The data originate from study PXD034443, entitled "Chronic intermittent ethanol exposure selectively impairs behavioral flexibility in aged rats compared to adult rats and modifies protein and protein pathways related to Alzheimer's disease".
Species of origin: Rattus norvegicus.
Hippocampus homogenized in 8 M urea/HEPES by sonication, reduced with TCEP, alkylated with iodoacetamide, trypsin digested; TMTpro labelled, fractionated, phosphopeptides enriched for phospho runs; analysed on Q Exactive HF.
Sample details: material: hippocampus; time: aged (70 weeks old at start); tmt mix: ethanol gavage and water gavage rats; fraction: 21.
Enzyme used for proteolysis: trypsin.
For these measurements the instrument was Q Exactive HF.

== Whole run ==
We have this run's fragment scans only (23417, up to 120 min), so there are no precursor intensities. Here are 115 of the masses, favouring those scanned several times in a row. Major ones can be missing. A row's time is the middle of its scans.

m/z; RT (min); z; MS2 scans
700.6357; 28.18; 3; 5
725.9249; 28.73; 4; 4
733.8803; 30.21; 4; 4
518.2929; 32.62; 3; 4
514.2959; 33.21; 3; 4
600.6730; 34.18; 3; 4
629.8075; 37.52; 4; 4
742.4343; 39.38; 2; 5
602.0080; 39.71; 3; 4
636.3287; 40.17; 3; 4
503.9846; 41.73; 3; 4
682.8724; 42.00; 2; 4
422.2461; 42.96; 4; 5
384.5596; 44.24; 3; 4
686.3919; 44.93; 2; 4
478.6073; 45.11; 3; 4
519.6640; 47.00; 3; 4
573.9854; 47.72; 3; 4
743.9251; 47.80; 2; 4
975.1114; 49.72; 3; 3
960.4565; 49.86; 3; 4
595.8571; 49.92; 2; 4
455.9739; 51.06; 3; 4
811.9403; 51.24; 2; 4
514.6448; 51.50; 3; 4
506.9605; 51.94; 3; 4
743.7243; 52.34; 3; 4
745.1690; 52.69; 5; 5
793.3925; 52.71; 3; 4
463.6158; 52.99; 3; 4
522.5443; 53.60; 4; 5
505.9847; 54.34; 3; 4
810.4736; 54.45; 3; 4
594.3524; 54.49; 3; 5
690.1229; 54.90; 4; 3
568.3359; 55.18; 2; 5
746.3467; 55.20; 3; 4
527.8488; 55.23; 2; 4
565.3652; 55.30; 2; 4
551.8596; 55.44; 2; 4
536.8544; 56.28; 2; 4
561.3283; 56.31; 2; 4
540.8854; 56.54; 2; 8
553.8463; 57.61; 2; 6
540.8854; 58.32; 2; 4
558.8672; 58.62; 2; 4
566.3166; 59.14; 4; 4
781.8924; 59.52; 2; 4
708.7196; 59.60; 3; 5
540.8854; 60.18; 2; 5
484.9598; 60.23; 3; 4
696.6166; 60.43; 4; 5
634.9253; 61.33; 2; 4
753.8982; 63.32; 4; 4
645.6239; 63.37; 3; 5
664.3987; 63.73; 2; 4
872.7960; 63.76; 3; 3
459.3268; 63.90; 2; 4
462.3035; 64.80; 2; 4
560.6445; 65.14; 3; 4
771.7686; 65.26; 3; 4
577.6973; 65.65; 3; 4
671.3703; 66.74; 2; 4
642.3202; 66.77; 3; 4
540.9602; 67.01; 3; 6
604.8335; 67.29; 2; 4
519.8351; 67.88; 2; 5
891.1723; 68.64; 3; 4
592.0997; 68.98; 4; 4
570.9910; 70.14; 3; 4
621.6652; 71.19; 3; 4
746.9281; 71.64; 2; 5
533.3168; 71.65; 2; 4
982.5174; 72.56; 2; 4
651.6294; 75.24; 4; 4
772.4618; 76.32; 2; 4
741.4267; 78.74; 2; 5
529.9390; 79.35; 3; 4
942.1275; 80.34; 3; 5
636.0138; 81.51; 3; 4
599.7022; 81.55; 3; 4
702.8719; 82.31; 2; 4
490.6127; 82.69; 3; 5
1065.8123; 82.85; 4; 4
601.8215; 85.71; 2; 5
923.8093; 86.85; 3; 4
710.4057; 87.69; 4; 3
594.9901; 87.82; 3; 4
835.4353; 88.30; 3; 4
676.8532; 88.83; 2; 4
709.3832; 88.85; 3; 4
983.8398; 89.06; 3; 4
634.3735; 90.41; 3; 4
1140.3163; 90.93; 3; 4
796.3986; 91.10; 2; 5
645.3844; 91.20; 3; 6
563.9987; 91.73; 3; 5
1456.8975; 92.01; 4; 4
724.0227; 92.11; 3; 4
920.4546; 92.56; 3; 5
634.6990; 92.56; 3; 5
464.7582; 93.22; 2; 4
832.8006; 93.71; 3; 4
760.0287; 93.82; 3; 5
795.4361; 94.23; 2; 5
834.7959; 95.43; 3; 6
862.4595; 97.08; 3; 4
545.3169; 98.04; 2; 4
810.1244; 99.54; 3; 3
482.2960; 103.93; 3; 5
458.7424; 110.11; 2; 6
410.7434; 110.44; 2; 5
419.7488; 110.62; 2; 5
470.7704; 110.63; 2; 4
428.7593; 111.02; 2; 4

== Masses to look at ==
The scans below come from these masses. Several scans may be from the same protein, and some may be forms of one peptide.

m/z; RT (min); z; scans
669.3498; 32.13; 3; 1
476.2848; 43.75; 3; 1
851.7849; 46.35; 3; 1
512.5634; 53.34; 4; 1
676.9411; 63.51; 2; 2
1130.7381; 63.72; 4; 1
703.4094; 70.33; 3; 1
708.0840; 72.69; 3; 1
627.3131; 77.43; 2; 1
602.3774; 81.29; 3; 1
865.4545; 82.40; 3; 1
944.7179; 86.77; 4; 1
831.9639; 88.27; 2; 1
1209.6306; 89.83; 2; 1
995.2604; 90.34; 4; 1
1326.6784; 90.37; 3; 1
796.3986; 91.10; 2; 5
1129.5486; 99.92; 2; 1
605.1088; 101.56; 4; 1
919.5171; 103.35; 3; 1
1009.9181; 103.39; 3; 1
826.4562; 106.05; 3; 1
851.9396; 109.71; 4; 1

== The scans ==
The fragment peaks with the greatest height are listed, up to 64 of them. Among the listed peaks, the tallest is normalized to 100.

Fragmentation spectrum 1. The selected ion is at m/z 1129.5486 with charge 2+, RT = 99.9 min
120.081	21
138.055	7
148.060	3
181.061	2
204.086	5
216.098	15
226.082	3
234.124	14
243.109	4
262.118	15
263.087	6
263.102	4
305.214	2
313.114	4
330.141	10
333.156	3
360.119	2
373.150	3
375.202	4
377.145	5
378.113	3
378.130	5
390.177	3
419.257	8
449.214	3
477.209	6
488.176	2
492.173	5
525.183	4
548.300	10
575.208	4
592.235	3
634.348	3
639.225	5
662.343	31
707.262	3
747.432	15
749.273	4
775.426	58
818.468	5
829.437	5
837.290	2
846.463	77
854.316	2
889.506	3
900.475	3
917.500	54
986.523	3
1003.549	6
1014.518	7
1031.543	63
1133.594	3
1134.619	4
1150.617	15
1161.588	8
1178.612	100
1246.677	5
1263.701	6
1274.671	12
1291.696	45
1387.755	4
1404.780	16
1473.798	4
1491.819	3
Interpretation: [+304.2071]-NENLAANFLLSQNFDDE (almost certain)
From: UV excision repair protein RAD23 (Rad23a, A6IY71)
Peak assignments: 120.081 is Imm-F; 148.060 is y1; 216.098 is internal SQ; 234.124 is internal NF-28; 243.109 is internal QN; 262.118 is internal NF; 263.087 is y2; 263.102 is internal FD; 305.214 is cleaved tag; 330.141 is internal SQN; 333.156 is internal ANF; 375.202 is internal NFL; 377.145 is internal NFD; 378.113 is y3; 378.130 is internal FDD; 390.177 is internal QNF; 419.257 is b1; 477.209 is internal SQNF; 492.173 is internal NFDD; 525.183 is y4; 548.300 is b2; 634.348 is a3; 639.225 is y5; 662.343 is b3; 747.432 is a4; 749.273 is y6-18; 775.426 is b4; 818.468 is a5; 829.437 is b5-17; 837.290 is y7-17; 846.463 is b5; 854.316 is y7; 889.506 is a6; 900.475 is b6-17; 917.500 is b6; 1003.549 is a7; 1014.518 is b7-17; 1031.543 is b7; 1150.617 is a8; 1161.588 is b8-17; 1178.612 is b8; 1263.701 is a9; 1274.671 is b9-17; 1291.696 is b9; 1387.755 is b10-17; 1404.780 is b10; 1473.798 is b11-18; 1491.819 is b11

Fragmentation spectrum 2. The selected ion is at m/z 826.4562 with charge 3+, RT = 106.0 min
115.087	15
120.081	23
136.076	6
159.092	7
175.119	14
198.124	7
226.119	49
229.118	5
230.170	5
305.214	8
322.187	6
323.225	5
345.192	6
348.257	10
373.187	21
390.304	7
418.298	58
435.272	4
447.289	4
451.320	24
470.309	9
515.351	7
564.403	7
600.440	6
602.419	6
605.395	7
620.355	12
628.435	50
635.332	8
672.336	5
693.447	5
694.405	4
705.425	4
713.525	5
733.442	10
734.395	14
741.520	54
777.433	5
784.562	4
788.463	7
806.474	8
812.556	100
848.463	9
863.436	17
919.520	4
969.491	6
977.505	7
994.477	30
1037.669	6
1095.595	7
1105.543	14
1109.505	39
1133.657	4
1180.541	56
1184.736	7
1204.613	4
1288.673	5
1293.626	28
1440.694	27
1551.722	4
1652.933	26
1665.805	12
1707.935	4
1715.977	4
Interpretation: [+304.2071]-LPLLAPQFLADMENNALFR (almost certain)
From: Kelch-like family member 5 (Klhl5, Q1EG90)
Peak assignments: 120.081 is Imm-F; 175.119 is y1; 198.124 is internal PQ-28; 226.119 is internal PQ; 305.214 is cleaved tag; 322.187 is y2; 373.187 is internal PQF; 390.304 is a1; 418.298 is b1; 435.272 is y3; 515.351 is b2; 600.440 is a3; 620.355 is y5; 628.435 is b3; 672.336 is internal PQFLAD; 713.525 is a4; 734.395 is y6; 741.520 is b4; 784.562 is a5; 812.556 is b5; 863.436 is y7; 994.477 is y8; 1037.669 is b7; 1109.505 is y9; 1180.541 is y10; 1184.736 is b8; 1293.626 is y11; 1440.694 is y12; 1551.722 is y13-17; 1665.805 is y14

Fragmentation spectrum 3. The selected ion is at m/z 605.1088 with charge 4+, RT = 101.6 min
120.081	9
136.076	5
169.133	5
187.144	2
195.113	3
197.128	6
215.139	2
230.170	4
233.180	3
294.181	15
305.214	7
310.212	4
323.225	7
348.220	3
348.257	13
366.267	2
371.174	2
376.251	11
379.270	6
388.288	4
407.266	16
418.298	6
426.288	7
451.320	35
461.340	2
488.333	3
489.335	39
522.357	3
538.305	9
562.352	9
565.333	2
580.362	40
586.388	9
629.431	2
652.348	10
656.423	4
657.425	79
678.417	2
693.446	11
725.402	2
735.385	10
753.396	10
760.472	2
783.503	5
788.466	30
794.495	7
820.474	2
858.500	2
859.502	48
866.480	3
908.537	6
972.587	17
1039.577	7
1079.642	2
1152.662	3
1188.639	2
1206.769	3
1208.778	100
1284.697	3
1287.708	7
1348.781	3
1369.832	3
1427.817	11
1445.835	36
Interpretation: [+304.2071]-AIPAMAIPPVIMNTLEK[+304.2071] (almost certain)
From: Sideroflexin-3 (Sfxn3, Q9JHY2)
Peak assignments: 169.133 is internal PV-28; 187.144 is internal TL-28; 195.113 is internal PP; 197.128 is internal PV; 215.139 is internal TL; 294.181 is internal PPV; 305.214 is cleaved tag; 310.212 is internal PVI; 348.257 is a1; 371.174 is internal PAMA; 376.251 is b1; 407.266 is internal IPPV; 451.320 is y1; 461.340 is a2; 489.335 is b2; 538.305 is internal PPVIM; 562.352 is y2-18; 580.362 is y2; 586.388 is b3; 629.431 is a4; 652.348 is internal PPVIMN; 657.425 is b4; 693.446 is y3; 760.472 is a5; 788.466 is b5; 794.495 is y4; 859.502 is b6; 908.537 is y5; 972.587 is b7; 1039.577 is y6; 1152.662 is y7; 1348.781 is y9; 1427.817 is y10-18; 1445.835 is y10

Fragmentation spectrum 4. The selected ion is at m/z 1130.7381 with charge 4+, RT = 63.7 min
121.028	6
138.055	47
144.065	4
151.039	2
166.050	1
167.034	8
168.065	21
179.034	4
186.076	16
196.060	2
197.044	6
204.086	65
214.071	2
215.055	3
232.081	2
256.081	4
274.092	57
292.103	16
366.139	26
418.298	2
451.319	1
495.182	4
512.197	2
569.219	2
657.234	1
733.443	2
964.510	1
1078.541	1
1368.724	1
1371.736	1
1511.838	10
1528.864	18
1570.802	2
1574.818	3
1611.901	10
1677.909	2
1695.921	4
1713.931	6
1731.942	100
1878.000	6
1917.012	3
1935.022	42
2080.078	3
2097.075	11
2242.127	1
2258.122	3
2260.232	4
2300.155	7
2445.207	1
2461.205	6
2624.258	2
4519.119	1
Interpretation: [+304.2071]-LSVEC[+57.0215]ANK[+304.2071], glycosylated (about 2991 Da of glycan, composition uncertain) (highly likely)
From: Synaptophysin (Syp, P07825)
Peak assignments: 138.055 is ox HexNAc fragment; 144.065 is ox HexNAc fragment; 168.065 is ox HexNAc-2H2O; 186.076 is ox HexNAc-H2O; 204.086 is ox HexNAc; 274.092 is ox NeuAc-H2O; 292.103 is ox NeuAc; 366.139 is ox HexHexNAc; 418.298 is b1; 451.319 is y1; 512.197 is ox HexHexNAcFuc; 657.234 is ox HexHexNAcNeuAc; 733.443 is b4; 964.510 is b6; 1528.864 is Y0; 1731.942 is Y1; 1878.000 is Y1+Fuc; 1935.022 is Y2; 2097.075 is Y3

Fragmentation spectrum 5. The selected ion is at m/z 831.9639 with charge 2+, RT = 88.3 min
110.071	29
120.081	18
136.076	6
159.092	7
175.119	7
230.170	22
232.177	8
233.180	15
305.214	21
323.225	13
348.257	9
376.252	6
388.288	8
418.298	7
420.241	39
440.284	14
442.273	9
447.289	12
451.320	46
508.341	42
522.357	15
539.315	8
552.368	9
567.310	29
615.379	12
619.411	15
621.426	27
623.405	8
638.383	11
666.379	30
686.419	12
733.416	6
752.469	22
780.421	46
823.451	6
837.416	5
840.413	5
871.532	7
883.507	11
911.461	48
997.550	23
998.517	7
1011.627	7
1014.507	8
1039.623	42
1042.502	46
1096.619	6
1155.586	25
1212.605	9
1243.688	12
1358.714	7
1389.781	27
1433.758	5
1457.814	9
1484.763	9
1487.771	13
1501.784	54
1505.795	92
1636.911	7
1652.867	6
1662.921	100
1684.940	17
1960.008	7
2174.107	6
Interpretation: [+304.2071]-DFVNMMLGK[+304.2071] (almost certain)
From: Allograft inflammatory factor 1-like (Aif1l, A0ABK0LGL3)
Peak assignments: 120.081 is Imm-F; 305.214 is cleaved tag; 420.241 is b1; 451.320 is y1; 508.341 is y2; 539.315 is a2; 567.310 is b2; 621.426 is y3; 638.383 is a3; 666.379 is b3; 752.469 is y4; 780.421 is b4; 823.451 is p-17^2; 883.507 is y5; 911.461 is b5; 997.550 is y6; 1014.507 is a6; 1042.502 is b6; 1096.619 is y7; 1155.586 is b7; 1212.605 is b8; 1243.688 is y8; 1662.921 is p

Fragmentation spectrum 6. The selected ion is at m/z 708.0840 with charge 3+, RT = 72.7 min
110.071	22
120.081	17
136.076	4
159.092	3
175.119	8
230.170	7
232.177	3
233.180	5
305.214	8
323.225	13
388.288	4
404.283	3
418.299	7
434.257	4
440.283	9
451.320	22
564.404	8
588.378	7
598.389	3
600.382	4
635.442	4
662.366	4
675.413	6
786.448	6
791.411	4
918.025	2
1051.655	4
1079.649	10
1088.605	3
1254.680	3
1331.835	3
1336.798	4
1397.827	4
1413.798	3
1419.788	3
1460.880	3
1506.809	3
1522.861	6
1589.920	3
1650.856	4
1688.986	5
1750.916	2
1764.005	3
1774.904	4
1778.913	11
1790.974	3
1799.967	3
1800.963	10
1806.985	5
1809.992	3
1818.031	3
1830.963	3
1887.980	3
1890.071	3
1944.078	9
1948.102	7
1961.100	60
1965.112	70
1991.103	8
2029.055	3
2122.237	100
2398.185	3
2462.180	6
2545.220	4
Interpretation: [+304.2071]-EVEELK[+304.2071]GELQAIR (highly likely)
From: GRIP and coiled-coil domain-containing protein 1 (Gcc1, A6IEA5)
Peak assignments: 175.119 is y1; 305.214 is cleaved tag; 434.257 is b1; 600.382 is y5; 662.366 is b3; 786.448 is y7; 791.411 is b4; 918.025 is b11^2; 1331.835 is y9; 1336.798 is b6; 1460.880 is y10; 1522.861 is b8; 1589.920 is y11; 1688.986 is y12; 1764.005 is b10; 2122.237 is p

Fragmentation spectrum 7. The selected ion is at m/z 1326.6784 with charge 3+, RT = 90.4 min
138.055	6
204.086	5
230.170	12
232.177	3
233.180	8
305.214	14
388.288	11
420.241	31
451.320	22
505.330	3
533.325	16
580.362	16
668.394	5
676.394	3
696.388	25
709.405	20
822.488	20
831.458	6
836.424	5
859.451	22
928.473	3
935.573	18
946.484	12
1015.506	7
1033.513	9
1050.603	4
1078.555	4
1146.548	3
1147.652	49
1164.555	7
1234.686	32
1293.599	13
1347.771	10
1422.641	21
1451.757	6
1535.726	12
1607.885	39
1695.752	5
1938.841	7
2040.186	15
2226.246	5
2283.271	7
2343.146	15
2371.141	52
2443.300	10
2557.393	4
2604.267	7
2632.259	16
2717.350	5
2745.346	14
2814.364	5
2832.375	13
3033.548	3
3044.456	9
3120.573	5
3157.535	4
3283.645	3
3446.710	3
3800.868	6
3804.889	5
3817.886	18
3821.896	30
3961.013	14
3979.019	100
Interpretation: [+304.2071]-DIYYSSMEEIC[+57.0215]GGEK[+304.2071]PYLSPDILEEK[+304.2071] (almost certain)
From: Atlastin-3 (Atl3, Q0ZHH6)
Peak assignments: 305.214 is cleaved tag; 420.241 is b1; 451.320 is y1; 505.330 is a2; 533.325 is b2; 580.362 is y2; 668.394 is a3; 676.394 is internal GGEK[+304.2071]; 696.388 is b3; 709.405 is y3; 822.488 is y4; 831.458 is a4; 859.451 is b4; 928.473 is b5-18; 935.573 is y5; 946.484 is b5; 1015.506 is b6-18; 1033.513 is b6; 1050.603 is y6; 1146.548 is b7-18; 1147.652 is y7; 1164.555 is b7; 1234.686 is y8; 1293.599 is b8; 1347.771 is y9; 1422.641 is b9; 1535.726 is b10; 1607.885 is y11; 1695.752 is b11; 1938.841 is b14; 2040.186 is y12; 2226.246 is y14; 2283.271 is y15; 2343.146 is a15; 2371.141 is b15; 2443.300 is y16; 2814.364 is b19-17

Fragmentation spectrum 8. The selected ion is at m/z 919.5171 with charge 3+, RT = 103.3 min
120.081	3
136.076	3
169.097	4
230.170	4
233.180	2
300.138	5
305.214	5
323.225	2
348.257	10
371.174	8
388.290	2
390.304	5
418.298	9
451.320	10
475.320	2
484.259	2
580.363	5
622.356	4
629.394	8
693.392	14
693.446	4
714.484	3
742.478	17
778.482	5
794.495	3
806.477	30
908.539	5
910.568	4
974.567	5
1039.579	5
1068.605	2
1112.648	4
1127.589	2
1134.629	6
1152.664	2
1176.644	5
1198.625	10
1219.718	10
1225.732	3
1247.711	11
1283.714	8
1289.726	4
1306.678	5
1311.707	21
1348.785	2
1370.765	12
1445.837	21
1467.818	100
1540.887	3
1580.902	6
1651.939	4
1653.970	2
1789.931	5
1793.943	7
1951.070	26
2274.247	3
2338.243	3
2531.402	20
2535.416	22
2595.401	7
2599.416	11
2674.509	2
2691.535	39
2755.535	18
Interpretation: no confident match

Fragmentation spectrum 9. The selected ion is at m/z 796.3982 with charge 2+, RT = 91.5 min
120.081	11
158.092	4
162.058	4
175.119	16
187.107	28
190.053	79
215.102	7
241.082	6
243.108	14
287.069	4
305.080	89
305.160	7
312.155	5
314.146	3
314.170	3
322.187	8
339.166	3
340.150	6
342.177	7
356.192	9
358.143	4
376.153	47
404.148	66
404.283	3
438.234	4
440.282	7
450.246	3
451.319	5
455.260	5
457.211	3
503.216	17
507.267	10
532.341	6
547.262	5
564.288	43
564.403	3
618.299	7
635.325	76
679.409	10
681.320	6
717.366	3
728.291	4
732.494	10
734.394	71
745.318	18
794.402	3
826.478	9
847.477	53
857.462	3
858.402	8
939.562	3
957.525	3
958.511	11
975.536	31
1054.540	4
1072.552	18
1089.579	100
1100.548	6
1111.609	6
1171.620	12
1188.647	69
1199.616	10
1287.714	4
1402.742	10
Interpretation: [+42.0106]-M[+15.9949]DVVNQLVAGGQFR (almost certain)
From: Synaptophysin (Syp, P07825)
Peak assignments: 120.081 is Imm-F; 158.092 is y1-17; 162.058 is a1; 175.119 is y1; 187.107 is internal DV-28; 190.053 is b1; 215.102 is internal DV; 241.082 is b2-64; 243.108 is internal NQ; 287.069 is b2-18; 305.080 is b2; 305.160 is y2-17; 314.146 is internal AGGQ; 314.170 is internal DVV; 322.187 is y2; 340.150 is b3-64; 342.177 is internal VNQ; 356.192 is internal NQL; 376.153 is a3; 404.148 is b3; 450.246 is y3; 455.260 is internal VNQL; 503.216 is b4; 507.267 is y4; 547.262 is y5-17; 564.288 is y5; 618.299 is y6-17; 635.325 is y6; 681.320 is b6-64; 717.366 is y7-17; 728.291 is b6-17; 734.394 is y7; 745.318 is b6; 794.402 is b7-64; 847.477 is y8; 858.402 is b7; 958.511 is y9-17; 975.536 is y9; 1072.552 is y10-17; 1089.579 is y10; 1171.620 is y11-17; 1188.647 is y11; 1287.714 is y12; 1402.742 is y13

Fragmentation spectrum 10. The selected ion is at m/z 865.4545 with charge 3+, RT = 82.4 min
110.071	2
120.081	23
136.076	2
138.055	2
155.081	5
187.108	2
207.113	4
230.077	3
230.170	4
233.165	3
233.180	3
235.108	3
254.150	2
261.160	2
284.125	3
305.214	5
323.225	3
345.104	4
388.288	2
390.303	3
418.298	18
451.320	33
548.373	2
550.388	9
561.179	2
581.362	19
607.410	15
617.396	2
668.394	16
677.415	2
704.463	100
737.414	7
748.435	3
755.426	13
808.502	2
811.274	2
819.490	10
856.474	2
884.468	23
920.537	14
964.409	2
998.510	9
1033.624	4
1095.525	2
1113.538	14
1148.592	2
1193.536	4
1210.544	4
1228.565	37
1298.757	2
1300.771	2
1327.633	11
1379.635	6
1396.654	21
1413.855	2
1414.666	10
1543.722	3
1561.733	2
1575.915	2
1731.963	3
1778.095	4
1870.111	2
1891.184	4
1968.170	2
Interpretation: [+304.2071]-IYSSENDDVSFITDPGVK[+304.2071] (almost certain)
From: Heat shock 70 kDa protein 12A (Hspa12a, A0A8I6A691)
Peak assignments: 120.081 is Imm-F; 136.076 is Imm-Y; 155.081 is internal PG; 187.108 is internal VS; 207.113 is internal SF-28; 230.077 is internal ND; 233.165 is internal FI-28; 235.108 is internal SF; 254.150 is internal PGV; 261.160 is internal FI; 305.214 is cleaved tag; 345.104 is internal NDD; 390.303 is a1; 418.298 is b1; 451.320 is y1; 550.388 is y2; 581.362 is b2; 607.410 is y3; 668.394 is b3; 704.463 is y4; 737.414 is b4-18; 755.426 is b4; 819.490 is y5; 856.474 is a5; 884.468 is b5; 920.537 is y6; 998.510 is b6; 1033.624 is y7; 1095.525 is b7-18; 1113.538 is b7; 1210.544 is b8-18; 1228.565 is b8; 1327.633 is b9; 1396.654 is b10-18; 1414.666 is b10; 1543.722 is b11-18; 1561.733 is b11

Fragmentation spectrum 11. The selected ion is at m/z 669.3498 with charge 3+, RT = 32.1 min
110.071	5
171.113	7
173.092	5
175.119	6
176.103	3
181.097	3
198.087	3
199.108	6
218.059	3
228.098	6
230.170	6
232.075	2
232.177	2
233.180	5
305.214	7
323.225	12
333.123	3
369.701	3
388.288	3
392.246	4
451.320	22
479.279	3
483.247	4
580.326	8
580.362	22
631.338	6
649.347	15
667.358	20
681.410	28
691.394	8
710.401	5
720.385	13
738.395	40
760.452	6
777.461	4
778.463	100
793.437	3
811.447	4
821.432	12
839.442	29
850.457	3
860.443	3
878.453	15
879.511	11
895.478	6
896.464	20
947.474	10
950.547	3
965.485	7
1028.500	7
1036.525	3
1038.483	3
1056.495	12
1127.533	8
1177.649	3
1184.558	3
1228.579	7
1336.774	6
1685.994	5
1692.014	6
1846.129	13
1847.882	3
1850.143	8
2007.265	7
Interpretation: [+304.2071]-SSTSATGC[+57.0215]ATPTEK[+304.2071] (almost certain)
From: Glucocorticoid receptor (Nr3c1, P06536)
Peak assignments: 171.113 is internal TP-28; 173.092 is internal AT; 181.097 is internal TP-18; 199.108 is internal TP; 218.059 is internal GC[+57.0215]; 232.075 is internal C[+57.0215]A; 305.214 is cleaved tag; 333.123 is internal C[+57.0215]AT; 392.246 is b1; 451.320 is y1; 479.279 is b2; 580.326 is b3; 580.362 is y2; 649.347 is b4-18; 667.358 is b4; 681.410 is y3; 710.401 is a5; 720.385 is b5-18; 738.395 is b5; 760.452 is y4-18; 778.463 is y4; 811.447 is a6; 821.432 is b6-18; 839.442 is b6; 878.453 is b7-18; 879.511 is y5; 896.464 is b7; 950.547 is y6; 1028.500 is a8; 1038.483 is b8-18; 1056.495 is b8; 1127.533 is b9; 1228.579 is b10

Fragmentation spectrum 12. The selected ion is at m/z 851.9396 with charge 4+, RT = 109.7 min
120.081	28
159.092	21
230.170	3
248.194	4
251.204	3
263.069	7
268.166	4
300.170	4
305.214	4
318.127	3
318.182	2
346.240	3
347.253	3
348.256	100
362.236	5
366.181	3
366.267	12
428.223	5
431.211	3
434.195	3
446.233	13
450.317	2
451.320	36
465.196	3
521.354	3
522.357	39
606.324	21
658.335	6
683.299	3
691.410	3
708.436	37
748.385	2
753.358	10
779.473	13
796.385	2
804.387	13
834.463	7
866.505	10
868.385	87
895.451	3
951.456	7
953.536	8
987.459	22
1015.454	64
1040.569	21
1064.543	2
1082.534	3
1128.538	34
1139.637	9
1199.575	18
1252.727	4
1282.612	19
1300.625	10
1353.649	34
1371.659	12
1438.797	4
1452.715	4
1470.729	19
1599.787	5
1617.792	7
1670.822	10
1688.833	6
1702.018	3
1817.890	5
Interpretation: [+304.2071]-GPM[+15.9949]M[+15.9949]DFLATAVFAFMWLVSSSAWAK[+304.2071] (almost certain)
From: Synaptophysin (Syp, P07825)
Peak assignments: 120.081 is Imm-F; 159.092 is Imm-W; 263.069 is internal M[+15.9949]D; 300.170 is internal WL; 305.214 is cleaved tag; 318.127 is internal MW; 318.182 is internal AVF; 362.236 is b1; 366.181 is internal FAF; 431.211 is internal MWL; 451.320 is y1; 465.196 is internal FMW; 522.357 is y2; 606.324 is b3; 691.410 is y3-17; 708.436 is y3; 753.358 is b4; 779.473 is y4; 804.387 is b5-64; 866.505 is y5; 868.385 is b5; 951.456 is b6-64; 953.536 is y6; 987.459 is a6; 1015.454 is b6; 1040.569 is y7; 1064.543 is b7-64; 1128.538 is b7; 1139.637 is y8; 1199.575 is b8; 1252.727 is y9; 1282.612 is b9-18; 1300.625 is b9; 1353.649 is b10-18; 1371.659 is b10; 1438.797 is y10; 1452.715 is b11-18; 1470.729 is b11; 1599.787 is b12-18; 1617.792 is b12; 1670.822 is b13-18; 1688.833 is b13; 1817.890 is b14-18

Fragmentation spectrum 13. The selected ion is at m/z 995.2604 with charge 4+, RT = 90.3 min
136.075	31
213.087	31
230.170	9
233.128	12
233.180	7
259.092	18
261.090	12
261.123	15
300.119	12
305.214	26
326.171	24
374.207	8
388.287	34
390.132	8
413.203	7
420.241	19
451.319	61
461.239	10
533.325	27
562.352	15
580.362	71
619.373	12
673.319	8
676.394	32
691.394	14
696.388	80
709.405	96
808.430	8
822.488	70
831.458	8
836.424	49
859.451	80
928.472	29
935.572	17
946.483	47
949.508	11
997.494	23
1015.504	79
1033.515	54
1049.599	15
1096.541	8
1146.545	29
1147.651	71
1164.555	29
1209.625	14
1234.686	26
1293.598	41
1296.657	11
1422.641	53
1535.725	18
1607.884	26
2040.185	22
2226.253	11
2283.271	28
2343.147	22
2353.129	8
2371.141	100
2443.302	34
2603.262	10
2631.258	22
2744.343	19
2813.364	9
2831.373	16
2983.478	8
The same neutral mass as scan 7, in a different charge state and at about the same time. Recurring here: scan 7's y5, y7, y8, y11, y12, y14, y15 and y16.
Interpretation: [+304.2071]-DIYYSSMEEIC[+57.0215]GGEK[+304.2071]PYLSPDILEEK[+304.2071] (almost certain)
From: Atlastin-3 (Atl3, Q0ZHH6)
Peak assignments: 136.075 is Imm-Y; 213.087 is internal PD; 233.128 is internal PY-28; 259.092 is internal EE; 261.090 is internal ME; 261.123 is internal PY; 300.119 is internal SPD; 305.214 is cleaved tag; 326.171 is internal PDI; 374.207 is internal PYL; 390.132 is internal MEE; 413.203 is internal LSPD; 420.241 is b1; 451.319 is y1; 461.239 is internal PYLS; 533.325 is b2; 562.352 is y2-18; 580.362 is y2; 619.373 is internal GEK[+304.2071]; 673.319 is internal PYLSPD; 676.394 is internal GGEK[+304.2071]; 691.394 is y3-18; 696.388 is b3; 709.405 is y3; 822.488 is y4; 831.458 is a4; 859.451 is b4; 928.472 is b5-18; 935.572 is y5; 946.483 is b5; 1015.504 is b6-18; 1033.515 is b6; 1146.545 is b7-18; 1147.651 is y7; 1164.555 is b7; 1234.686 is y8; 1293.598 is b8; 1422.641 is b9; 1535.725 is b10; 1607.884 is y11; 2040.185 is y12; 2226.253 is y14; 2283.271 is y15; 2343.147 is a15; 2353.129 is b15-18; 2371.141 is b15; 2443.302 is y16; 2603.262 is a17; 2631.258 is b17; 2744.343 is b18; 2813.364 is b19-18; 2831.373 is b19

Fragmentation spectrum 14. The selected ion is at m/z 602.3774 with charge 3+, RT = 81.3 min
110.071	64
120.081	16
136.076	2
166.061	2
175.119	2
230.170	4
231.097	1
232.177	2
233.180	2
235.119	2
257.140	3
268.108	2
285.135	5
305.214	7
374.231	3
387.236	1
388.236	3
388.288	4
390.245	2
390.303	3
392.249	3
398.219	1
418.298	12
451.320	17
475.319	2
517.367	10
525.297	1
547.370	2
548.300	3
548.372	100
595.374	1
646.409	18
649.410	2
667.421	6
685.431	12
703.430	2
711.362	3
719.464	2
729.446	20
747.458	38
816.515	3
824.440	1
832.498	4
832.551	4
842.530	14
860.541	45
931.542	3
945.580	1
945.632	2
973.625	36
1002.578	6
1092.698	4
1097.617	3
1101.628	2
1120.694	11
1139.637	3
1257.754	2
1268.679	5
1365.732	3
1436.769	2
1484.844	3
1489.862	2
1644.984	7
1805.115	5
Interpretation: [+304.2071]-LVETLLFHPK[+304.2071] (almost certain)
From: Sortilin-related VPS10 domain containing receptor 2 (Sorcs2, D3ZW09)
Peak assignments: 110.071 is Imm-H; 120.081 is Imm-F; 231.097 is internal ET; 235.119 is internal HP; 257.140 is internal FH-28; 285.135 is internal FH; 305.214 is cleaved tag; 390.303 is a1; 398.219 is internal LFH; 418.298 is b1; 451.320 is y1; 517.367 is b2; 548.372 is y2; 646.409 is b3; 667.421 is y3-18; 685.431 is y3; 719.464 is a4; 729.446 is b4-18; 747.458 is b4; 832.498 is y4; 832.551 is a5; 842.530 is b5-18; 860.541 is b5; 945.580 is y5; 945.632 is a6; 973.625 is b6; 1092.698 is a7; 1120.694 is b7; 1257.754 is b8; 1805.115 is p

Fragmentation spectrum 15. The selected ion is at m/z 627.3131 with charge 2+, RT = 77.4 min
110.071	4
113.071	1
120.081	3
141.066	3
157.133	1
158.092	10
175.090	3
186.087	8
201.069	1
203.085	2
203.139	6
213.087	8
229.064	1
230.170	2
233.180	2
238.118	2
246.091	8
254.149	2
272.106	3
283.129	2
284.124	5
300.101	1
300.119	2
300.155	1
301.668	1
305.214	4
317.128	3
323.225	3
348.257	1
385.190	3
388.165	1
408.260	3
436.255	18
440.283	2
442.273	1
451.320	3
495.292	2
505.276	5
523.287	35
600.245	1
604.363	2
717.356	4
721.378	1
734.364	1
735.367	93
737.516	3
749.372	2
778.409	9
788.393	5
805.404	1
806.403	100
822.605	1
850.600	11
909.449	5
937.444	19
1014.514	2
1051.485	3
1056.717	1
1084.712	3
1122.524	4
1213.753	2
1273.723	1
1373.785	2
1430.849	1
Interpretation: [+304.2071]-MSPDAMNAL (almost certain)
From: Heat shock 70 kDa protein 12A (Hspa12a, A0A8I6A691)
Peak assignments: 158.092 is internal NA-28; 175.090 is internal AM-28; 186.087 is internal NA; 203.085 is internal AM; 203.139 is y2; 213.087 is internal PD; 246.091 is internal MN; 284.124 is internal PDA; 300.119 is internal SPD; 300.155 is y3-17; 305.214 is cleaved tag; 317.128 is internal AMN; 388.165 is internal AMNA; 408.260 is a1; 436.255 is b1; 495.292 is a2; 505.276 is b2-18; 523.287 is b2; 600.245 is internal PDAMNA; 717.356 is b4-18; 735.367 is b4; 778.409 is a5; 788.393 is b5-18; 806.403 is b5; 909.449 is a6; 937.444 is b6; 1051.485 is b7; 1122.524 is b8

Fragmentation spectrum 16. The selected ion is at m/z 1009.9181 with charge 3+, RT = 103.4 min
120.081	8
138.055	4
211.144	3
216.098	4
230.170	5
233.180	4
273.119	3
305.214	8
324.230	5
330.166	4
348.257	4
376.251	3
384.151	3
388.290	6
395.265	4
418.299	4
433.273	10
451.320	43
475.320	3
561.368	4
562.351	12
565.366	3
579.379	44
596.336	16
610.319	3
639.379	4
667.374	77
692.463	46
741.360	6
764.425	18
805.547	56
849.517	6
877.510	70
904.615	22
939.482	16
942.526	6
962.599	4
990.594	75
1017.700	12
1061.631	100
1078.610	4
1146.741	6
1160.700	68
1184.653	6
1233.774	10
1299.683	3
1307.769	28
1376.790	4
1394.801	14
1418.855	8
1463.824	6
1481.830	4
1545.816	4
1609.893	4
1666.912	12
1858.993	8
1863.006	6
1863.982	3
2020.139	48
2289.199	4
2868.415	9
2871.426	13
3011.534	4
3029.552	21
Interpretation: [+304.2071]-QYAPLLAVFSSQGQSELVLLQK[+304.2071] (almost certain)
From: eIF5-mimic protein 1 (Bzw2, Q9WTT7)
Peak assignments: 120.081 is Imm-F; 211.144 is internal PL; 216.098 is internal SQ; 273.119 is internal SQG; 305.214 is cleaved tag; 324.230 is internal PLL; 330.166 is internal SEL; 395.265 is internal APLL; 433.273 is b1; 451.320 is y1; 561.368 is y2-18; 562.351 is y2-17; 565.366 is y7-17^2; 579.379 is y2; 596.336 is b2; 639.379 is a3; 667.374 is b3; 692.463 is y3; 764.425 is b4; 805.547 is y4; 849.517 is a5; 877.510 is b5; 904.615 is y5; 962.599 is a6; 990.594 is b6; 1017.700 is y6; 1061.631 is b7; 1146.741 is y7; 1160.700 is b8; 1233.774 is y8; 1307.769 is b9; 1376.790 is b10-18; 1394.801 is b10; 1418.855 is y10; 1463.824 is b11-18; 1481.830 is b11; 1609.893 is b12; 1666.912 is b13; 1863.982 is b15-18; 2020.139 is y16-18

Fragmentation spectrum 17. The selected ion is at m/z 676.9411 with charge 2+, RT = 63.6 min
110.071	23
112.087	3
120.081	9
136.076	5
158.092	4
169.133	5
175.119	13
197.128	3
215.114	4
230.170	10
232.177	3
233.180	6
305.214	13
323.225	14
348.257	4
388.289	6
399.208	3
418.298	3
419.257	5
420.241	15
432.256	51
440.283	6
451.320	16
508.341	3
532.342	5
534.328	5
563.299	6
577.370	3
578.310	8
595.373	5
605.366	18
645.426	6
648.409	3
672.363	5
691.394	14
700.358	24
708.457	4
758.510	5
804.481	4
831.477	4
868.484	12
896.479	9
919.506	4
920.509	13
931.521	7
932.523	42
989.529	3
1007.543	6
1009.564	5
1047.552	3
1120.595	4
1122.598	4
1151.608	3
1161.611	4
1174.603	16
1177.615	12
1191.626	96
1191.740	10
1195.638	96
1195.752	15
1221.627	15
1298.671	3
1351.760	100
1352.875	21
Interpretation: [+304.2071]-NLLLSGK[+304.2071] (more likely than not) / [+304.2071]-NLILSGK[+304.2071] (less likely)
From: Sideroflexin-3 (Sfxn3, Q9JHY2)
Peak assignments for the leading candidate: 305.214 is cleaved tag; 419.257 is b1; 451.320 is y1; 508.341 is y2; 532.342 is b2; 595.373 is y3; 645.426 is b3; 708.457 is y4; 758.510 is b4; 1352.875 is p

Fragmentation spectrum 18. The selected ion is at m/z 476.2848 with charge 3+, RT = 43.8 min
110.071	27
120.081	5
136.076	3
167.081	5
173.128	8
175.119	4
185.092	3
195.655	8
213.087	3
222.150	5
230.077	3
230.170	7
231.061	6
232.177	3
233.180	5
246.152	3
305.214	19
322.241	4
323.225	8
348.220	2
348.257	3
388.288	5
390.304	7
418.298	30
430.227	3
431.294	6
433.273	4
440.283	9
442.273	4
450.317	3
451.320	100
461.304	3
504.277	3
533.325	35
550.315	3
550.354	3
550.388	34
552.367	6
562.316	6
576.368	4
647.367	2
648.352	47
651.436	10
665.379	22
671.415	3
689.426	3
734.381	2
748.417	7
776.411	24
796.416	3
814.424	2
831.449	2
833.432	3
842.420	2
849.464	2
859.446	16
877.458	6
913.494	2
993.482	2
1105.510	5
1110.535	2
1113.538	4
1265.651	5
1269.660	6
Interpretation: [+304.2071]-IDDQTVK[+304.2071] (highly likely)
Peak assignments: 231.061 is internal DD; 305.214 is cleaved tag; 390.304 is a1; 418.298 is b1; 451.320 is y1; 533.325 is b2; 550.388 is y2; 648.352 is b3; 651.436 is y3; 748.417 is a4; 776.411 is b4; 849.464 is a5; 859.446 is b5-18; 877.458 is b5

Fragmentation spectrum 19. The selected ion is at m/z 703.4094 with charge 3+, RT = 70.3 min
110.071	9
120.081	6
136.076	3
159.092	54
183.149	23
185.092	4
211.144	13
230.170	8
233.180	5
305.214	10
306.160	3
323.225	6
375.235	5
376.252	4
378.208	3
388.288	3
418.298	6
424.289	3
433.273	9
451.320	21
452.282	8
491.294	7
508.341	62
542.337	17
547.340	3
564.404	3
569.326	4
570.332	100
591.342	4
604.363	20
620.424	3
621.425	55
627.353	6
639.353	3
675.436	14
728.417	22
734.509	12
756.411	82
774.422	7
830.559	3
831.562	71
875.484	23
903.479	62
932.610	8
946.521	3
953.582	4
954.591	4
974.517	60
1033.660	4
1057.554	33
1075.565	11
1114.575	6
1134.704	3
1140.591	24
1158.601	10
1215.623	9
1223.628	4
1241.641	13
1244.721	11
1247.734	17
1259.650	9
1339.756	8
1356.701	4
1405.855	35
Interpretation: [+304.2071]-AGHWFATTTPIIGK[+304.2071] (almost certain)
From: Teneurin-2 (Tenm2, Q9R1K2)
Peak assignments: 110.071 is Imm-H; 120.081 is Imm-F; 159.092 is Imm-W; 183.149 is internal PI-28; 211.144 is internal PI; 305.214 is cleaved tag; 376.252 is b1; 433.273 is b2; 451.320 is y1; 508.341 is y2; 542.337 is a3; 570.332 is b3; 621.425 is y3; 728.417 is a4; 734.509 is y4; 756.411 is b4; 831.562 is y5; 875.484 is a5; 903.479 is b5; 932.610 is y6; 946.521 is a6; 974.517 is b6; 1033.660 is y7; 1057.554 is b7-18; 1075.565 is b7; 1134.704 is y8; 1158.601 is b8-18; 1259.650 is b9-18; 1356.701 is b10-18

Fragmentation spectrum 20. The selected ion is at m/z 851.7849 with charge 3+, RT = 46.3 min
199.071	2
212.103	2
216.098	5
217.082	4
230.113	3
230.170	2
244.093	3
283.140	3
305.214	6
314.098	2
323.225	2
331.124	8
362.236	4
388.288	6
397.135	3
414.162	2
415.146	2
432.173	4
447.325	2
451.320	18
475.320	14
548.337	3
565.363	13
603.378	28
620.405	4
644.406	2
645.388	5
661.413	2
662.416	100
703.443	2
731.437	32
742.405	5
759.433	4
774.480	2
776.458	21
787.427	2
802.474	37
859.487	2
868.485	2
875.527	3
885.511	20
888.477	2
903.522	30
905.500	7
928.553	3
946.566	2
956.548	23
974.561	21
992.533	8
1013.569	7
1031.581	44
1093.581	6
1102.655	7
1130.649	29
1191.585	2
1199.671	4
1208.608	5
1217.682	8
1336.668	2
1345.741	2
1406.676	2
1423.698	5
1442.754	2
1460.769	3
Interpretation: [+304.2071]-GIQQATAGVSQDTSENPNK[+304.2071] (almost certain)
From: Glucocorticoid receptor (Nr3c1, P06536)
Peak assignments: 199.071 is internal DT-18; 212.103 is internal NP; 216.098 is internal SQ; 217.082 is internal DT; 230.113 is internal TAG; 244.093 is internal QD; 305.214 is cleaved tag; 331.124 is internal SQD; 362.236 is b1; 432.173 is internal SQDT; 447.325 is a2; 451.320 is y1; 475.320 is b2; 548.337 is y2-17; 565.363 is y2; 603.378 is b3; 644.406 is y3-18; 645.388 is y3-17; 662.416 is y3; 703.443 is a4; 731.437 is b4; 759.433 is y4-17; 774.480 is a5; 776.458 is y4; 802.474 is b5; 875.527 is a6; 885.511 is b6-18; 888.477 is y5-17; 903.522 is b6; 905.500 is y5; 946.566 is a7; 956.548 is b7-18; 974.561 is b7; 992.533 is y6; 1013.569 is b8-18; 1031.581 is b8; 1093.581 is y7; 1102.655 is a9; 1130.649 is b9; 1191.585 is y8-17; 1199.671 is b10-18; 1208.608 is y8; 1217.682 is b10; 1336.668 is y9; 1345.741 is b11; 1406.676 is y10-17; 1423.698 is y10; 1442.754 is b12-18; 1460.769 is b12

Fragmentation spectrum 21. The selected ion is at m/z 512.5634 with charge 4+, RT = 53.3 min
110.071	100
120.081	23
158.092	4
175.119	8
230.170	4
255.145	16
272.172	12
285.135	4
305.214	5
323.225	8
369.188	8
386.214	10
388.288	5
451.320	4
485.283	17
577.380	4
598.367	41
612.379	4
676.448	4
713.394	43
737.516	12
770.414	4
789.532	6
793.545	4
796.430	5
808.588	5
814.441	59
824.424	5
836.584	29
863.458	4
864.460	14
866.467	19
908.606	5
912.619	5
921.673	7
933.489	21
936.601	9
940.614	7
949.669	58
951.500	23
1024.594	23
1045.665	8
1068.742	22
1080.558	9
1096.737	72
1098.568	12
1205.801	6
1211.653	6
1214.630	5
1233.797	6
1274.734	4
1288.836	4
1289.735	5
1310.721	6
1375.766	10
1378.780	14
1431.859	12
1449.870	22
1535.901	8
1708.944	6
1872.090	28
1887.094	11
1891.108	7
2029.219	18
Interpretation: [+304.2071]-K[+304.2071]VLFHTDLVNPR (almost certain)
From: Nidogen-2 (Nid2, B5DFC9)
Peak assignments: 110.071 is Imm-H; 120.081 is Imm-F; 158.092 is y1-17; 175.119 is y1; 255.145 is y2-17; 272.172 is y2; 285.135 is internal FH; 305.214 is cleaved tag; 369.188 is y3-17; 386.214 is y3; 485.283 is y4; 598.367 is y5; 713.394 is y6; 737.516 is b1; 796.430 is y7-18; 808.588 is a2; 814.441 is y7; 836.584 is b2; 921.673 is a3; 933.489 is y8-18; 949.669 is b3; 951.500 is y8; 1068.742 is a4; 1080.558 is y9-18; 1096.737 is b4; 1098.568 is y9; 1205.801 is a5; 1211.653 is y10; 1233.797 is b5; 1310.721 is y11; 1431.859 is b7-18; 1449.870 is b7

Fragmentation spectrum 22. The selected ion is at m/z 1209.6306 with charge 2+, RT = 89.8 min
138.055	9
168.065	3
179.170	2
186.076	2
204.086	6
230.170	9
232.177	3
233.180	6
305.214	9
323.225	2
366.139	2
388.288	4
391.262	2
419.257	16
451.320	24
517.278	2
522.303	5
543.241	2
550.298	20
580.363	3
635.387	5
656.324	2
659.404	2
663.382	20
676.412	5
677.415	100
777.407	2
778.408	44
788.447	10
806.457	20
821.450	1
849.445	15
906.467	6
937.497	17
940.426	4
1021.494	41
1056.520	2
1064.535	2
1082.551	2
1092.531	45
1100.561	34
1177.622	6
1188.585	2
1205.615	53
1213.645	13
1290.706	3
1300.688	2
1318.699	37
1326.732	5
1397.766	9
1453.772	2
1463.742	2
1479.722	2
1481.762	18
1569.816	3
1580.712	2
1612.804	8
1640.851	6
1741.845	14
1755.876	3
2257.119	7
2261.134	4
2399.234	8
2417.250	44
Interpretation: [+304.2071]-NMIDAGDALIYMEPEK[+304.2071] (almost certain)
From: Leucine--tRNA ligase, cytoplasmic (Lars1, Q5PPJ6)
Peak assignments: 305.214 is cleaved tag; 391.262 is a1; 419.257 is b1; 451.320 is y1; 522.303 is a2; 550.298 is b2; 580.363 is y2; 635.387 is a3; 659.404 is y3-18; 663.382 is b3; 677.415 is y3; 778.408 is b4; 788.447 is y4-18; 806.457 is y4; 821.450 is a5; 849.445 is b5; 906.467 is b6; 937.497 is y5; 1021.494 is b7; 1064.535 is a8; 1082.551 is y6-18; 1092.531 is b8; 1100.561 is y6; 1177.622 is a9; 1188.585 is b9-17; 1205.615 is b9; 1213.645 is y7; 1290.706 is a10; 1300.688 is b10-18; 1318.699 is b10; 1326.732 is y8; 1397.766 is y9; 1453.772 is a11; 1463.742 is b11-18; 1481.762 is b11; 1569.816 is y11; 1612.804 is b12; 1640.851 is y12; 1741.845 is b13; 1755.876 is y13

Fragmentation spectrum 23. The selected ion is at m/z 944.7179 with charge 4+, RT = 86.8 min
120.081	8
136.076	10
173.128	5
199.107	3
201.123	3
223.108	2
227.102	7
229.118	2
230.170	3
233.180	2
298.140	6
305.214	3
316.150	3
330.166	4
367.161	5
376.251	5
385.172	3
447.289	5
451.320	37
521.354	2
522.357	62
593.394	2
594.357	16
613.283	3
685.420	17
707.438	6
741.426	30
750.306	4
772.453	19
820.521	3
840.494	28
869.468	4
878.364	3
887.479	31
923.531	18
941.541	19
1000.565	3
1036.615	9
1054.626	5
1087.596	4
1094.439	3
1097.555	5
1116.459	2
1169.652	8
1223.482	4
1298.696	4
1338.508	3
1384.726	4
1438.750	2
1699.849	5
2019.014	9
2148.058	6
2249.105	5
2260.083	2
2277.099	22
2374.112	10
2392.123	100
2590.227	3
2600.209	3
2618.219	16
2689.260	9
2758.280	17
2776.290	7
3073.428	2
Interpretation: [+304.2071]-AAFFVTLDESEQGYREEDPEASIDSYAK[+304.2071] (almost certain)
From: Carnitine O-palmitoyltransferase 1, liver isoform (Cpt1a, P32198)
Peak assignments: 120.081 is Imm-F; 136.076 is Imm-Y; 173.128 is internal VT-28; 199.107 is internal PE-28; 201.123 is internal VT; 227.102 is internal PE; 229.118 is internal LD; 298.140 is internal PEA; 305.214 is cleaved tag; 316.150 is internal SID; 330.166 is internal TLD; 376.251 is b1; 385.172 is internal PEAS; 447.289 is b2; 451.320 is y1; 522.357 is y2; 594.357 is b3; 613.283 is internal PEASID; 685.420 is y3; 741.426 is b4; 772.453 is y4; 840.494 is b5; 869.468 is y5-18; 887.479 is y5; 923.531 is b6-18; 941.541 is b6; 1000.565 is y6; 1036.615 is b7-18; 1054.626 is b7; 1087.596 is y7; 1169.652 is b8; 1298.696 is b9; 1384.726 is y10; 1699.849 is b13; 2019.014 is b15; 2148.058 is b16; 2249.105 is a17; 2260.083 is b17-17; 2277.099 is b17; 2374.112 is b18-18; 2392.123 is b18; 2590.227 is a20; 2600.209 is b20-18; 2618.219 is b20; 2689.260 is b21; 2758.280 is b22-18; 2776.290 is b22; 3073.428 is b25-18

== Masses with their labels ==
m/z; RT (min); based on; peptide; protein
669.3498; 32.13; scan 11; [+304.2071]-SSTSATGC[+57.0215]ATPTEK[+304.2071]; Nr3c1
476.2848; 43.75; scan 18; [+304.2071]-IDDQTVK[+304.2071]; -
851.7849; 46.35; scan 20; [+304.2071]-GIQQATAGVSQDTSENPNK[+304.2071]; Nr3c1
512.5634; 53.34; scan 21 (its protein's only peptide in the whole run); [+304.2071]-K[+304.2071]VLFHTDLVNPR; Nid2 (rests on one peptide)
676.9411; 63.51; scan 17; [+304.2071]-NLLLSGK[+304.2071] (I or L uncertain); Sfxn3
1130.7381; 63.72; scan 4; [+304.2071]-LSVEC[+57.0215]ANK[+304.2071] plus an N-glycan near 2991 Da; its composition is open; Syp
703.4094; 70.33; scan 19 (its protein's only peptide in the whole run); [+304.2071]-AGHWFATTTPIIGK[+304.2071]; Tenm2 (rests on one peptide)
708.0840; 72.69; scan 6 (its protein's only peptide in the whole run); [+304.2071]-EVEELK[+304.2071]GELQAIR; Gcc1 (rests on one peptide)
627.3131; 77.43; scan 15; [+304.2071]-MSPDAMNAL; Hspa12a
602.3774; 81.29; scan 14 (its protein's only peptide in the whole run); [+304.2071]-LVETLLFHPK[+304.2071]; Sorcs2 (rests on one peptide)
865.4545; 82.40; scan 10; [+304.2071]-IYSSENDDVSFITDPGVK[+304.2071]; Hspa12a
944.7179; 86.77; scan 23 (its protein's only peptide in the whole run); [+304.2071]-AAFFVTLDESEQGYREEDPEASIDSYAK[+304.2071]; Cpt1a (rests on one peptide)
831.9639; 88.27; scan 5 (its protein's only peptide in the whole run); [+304.2071]-DFVNMMLGK[+304.2071]; Aif1l (rests on one peptide)
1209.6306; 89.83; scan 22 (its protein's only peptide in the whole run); [+304.2071]-NMIDAGDALIYMEPEK[+304.2071]; Lars1 (rests on one peptide)
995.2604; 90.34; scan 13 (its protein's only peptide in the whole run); [+304.2071]-DIYYSSMEEIC[+57.0215]GGEK[+304.2071]PYLSPDILEEK[+304.2071]; Atl3 (rests on one peptide)
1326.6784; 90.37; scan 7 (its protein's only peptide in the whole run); [+304.2071]-DIYYSSMEEIC[+57.0215]GGEK[+304.2071]PYLSPDILEEK[+304.2071]; Atl3 (rests on one peptide)
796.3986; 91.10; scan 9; [+42.0106]-M[+15.9949]DVVNQLVAGGQFR; Syp
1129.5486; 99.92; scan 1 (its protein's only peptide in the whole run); [+304.2071]-NENLAANFLLSQNFDDE; Rad23a (rests on one peptide)
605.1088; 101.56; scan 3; [+304.2071]-AIPAMAIPPVIMNTLEK[+304.2071]; Sfxn3
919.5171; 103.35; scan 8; not assigned; -
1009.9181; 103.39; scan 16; [+304.2071]-QYAPLLAVFSSQGQSELVLLQK[+304.2071]; Bzw2
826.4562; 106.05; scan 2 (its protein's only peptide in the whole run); [+304.2071]-LPLLAPQFLADMENNALFR; Klhl5 (rests on one peptide)
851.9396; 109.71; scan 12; [+304.2071]-GPM[+15.9949]M[+15.9949]DFLATAVFAFMWLVSSSAWAK[+304.2071]; Syp

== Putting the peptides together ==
- Scans 3 and 17: 2 peptides of Sideroflexin-3 (Sfxn3, Q9JHY2). These scans cover residues 35-41 and 236-252 of its 321 residues.
- Scans 4, 9 and 12: 3 peptides of Synaptophysin (Syp, P07825). These scans cover residues 1-14, 47-54 and 133-157 of its 307 residues.
- Scans 10 and 15: 2 peptides of Heat shock 70 kDa protein 12A (Hspa12a, A0A8I6A691). These scans cover residues 459-467 and 618-635 of its 691 residues.
- Scans 11 and 20: 2 peptides of Glucocorticoid receptor (Nr3c1, P06536). These scans cover residues 162-175 and 518-536 of its 795 residues.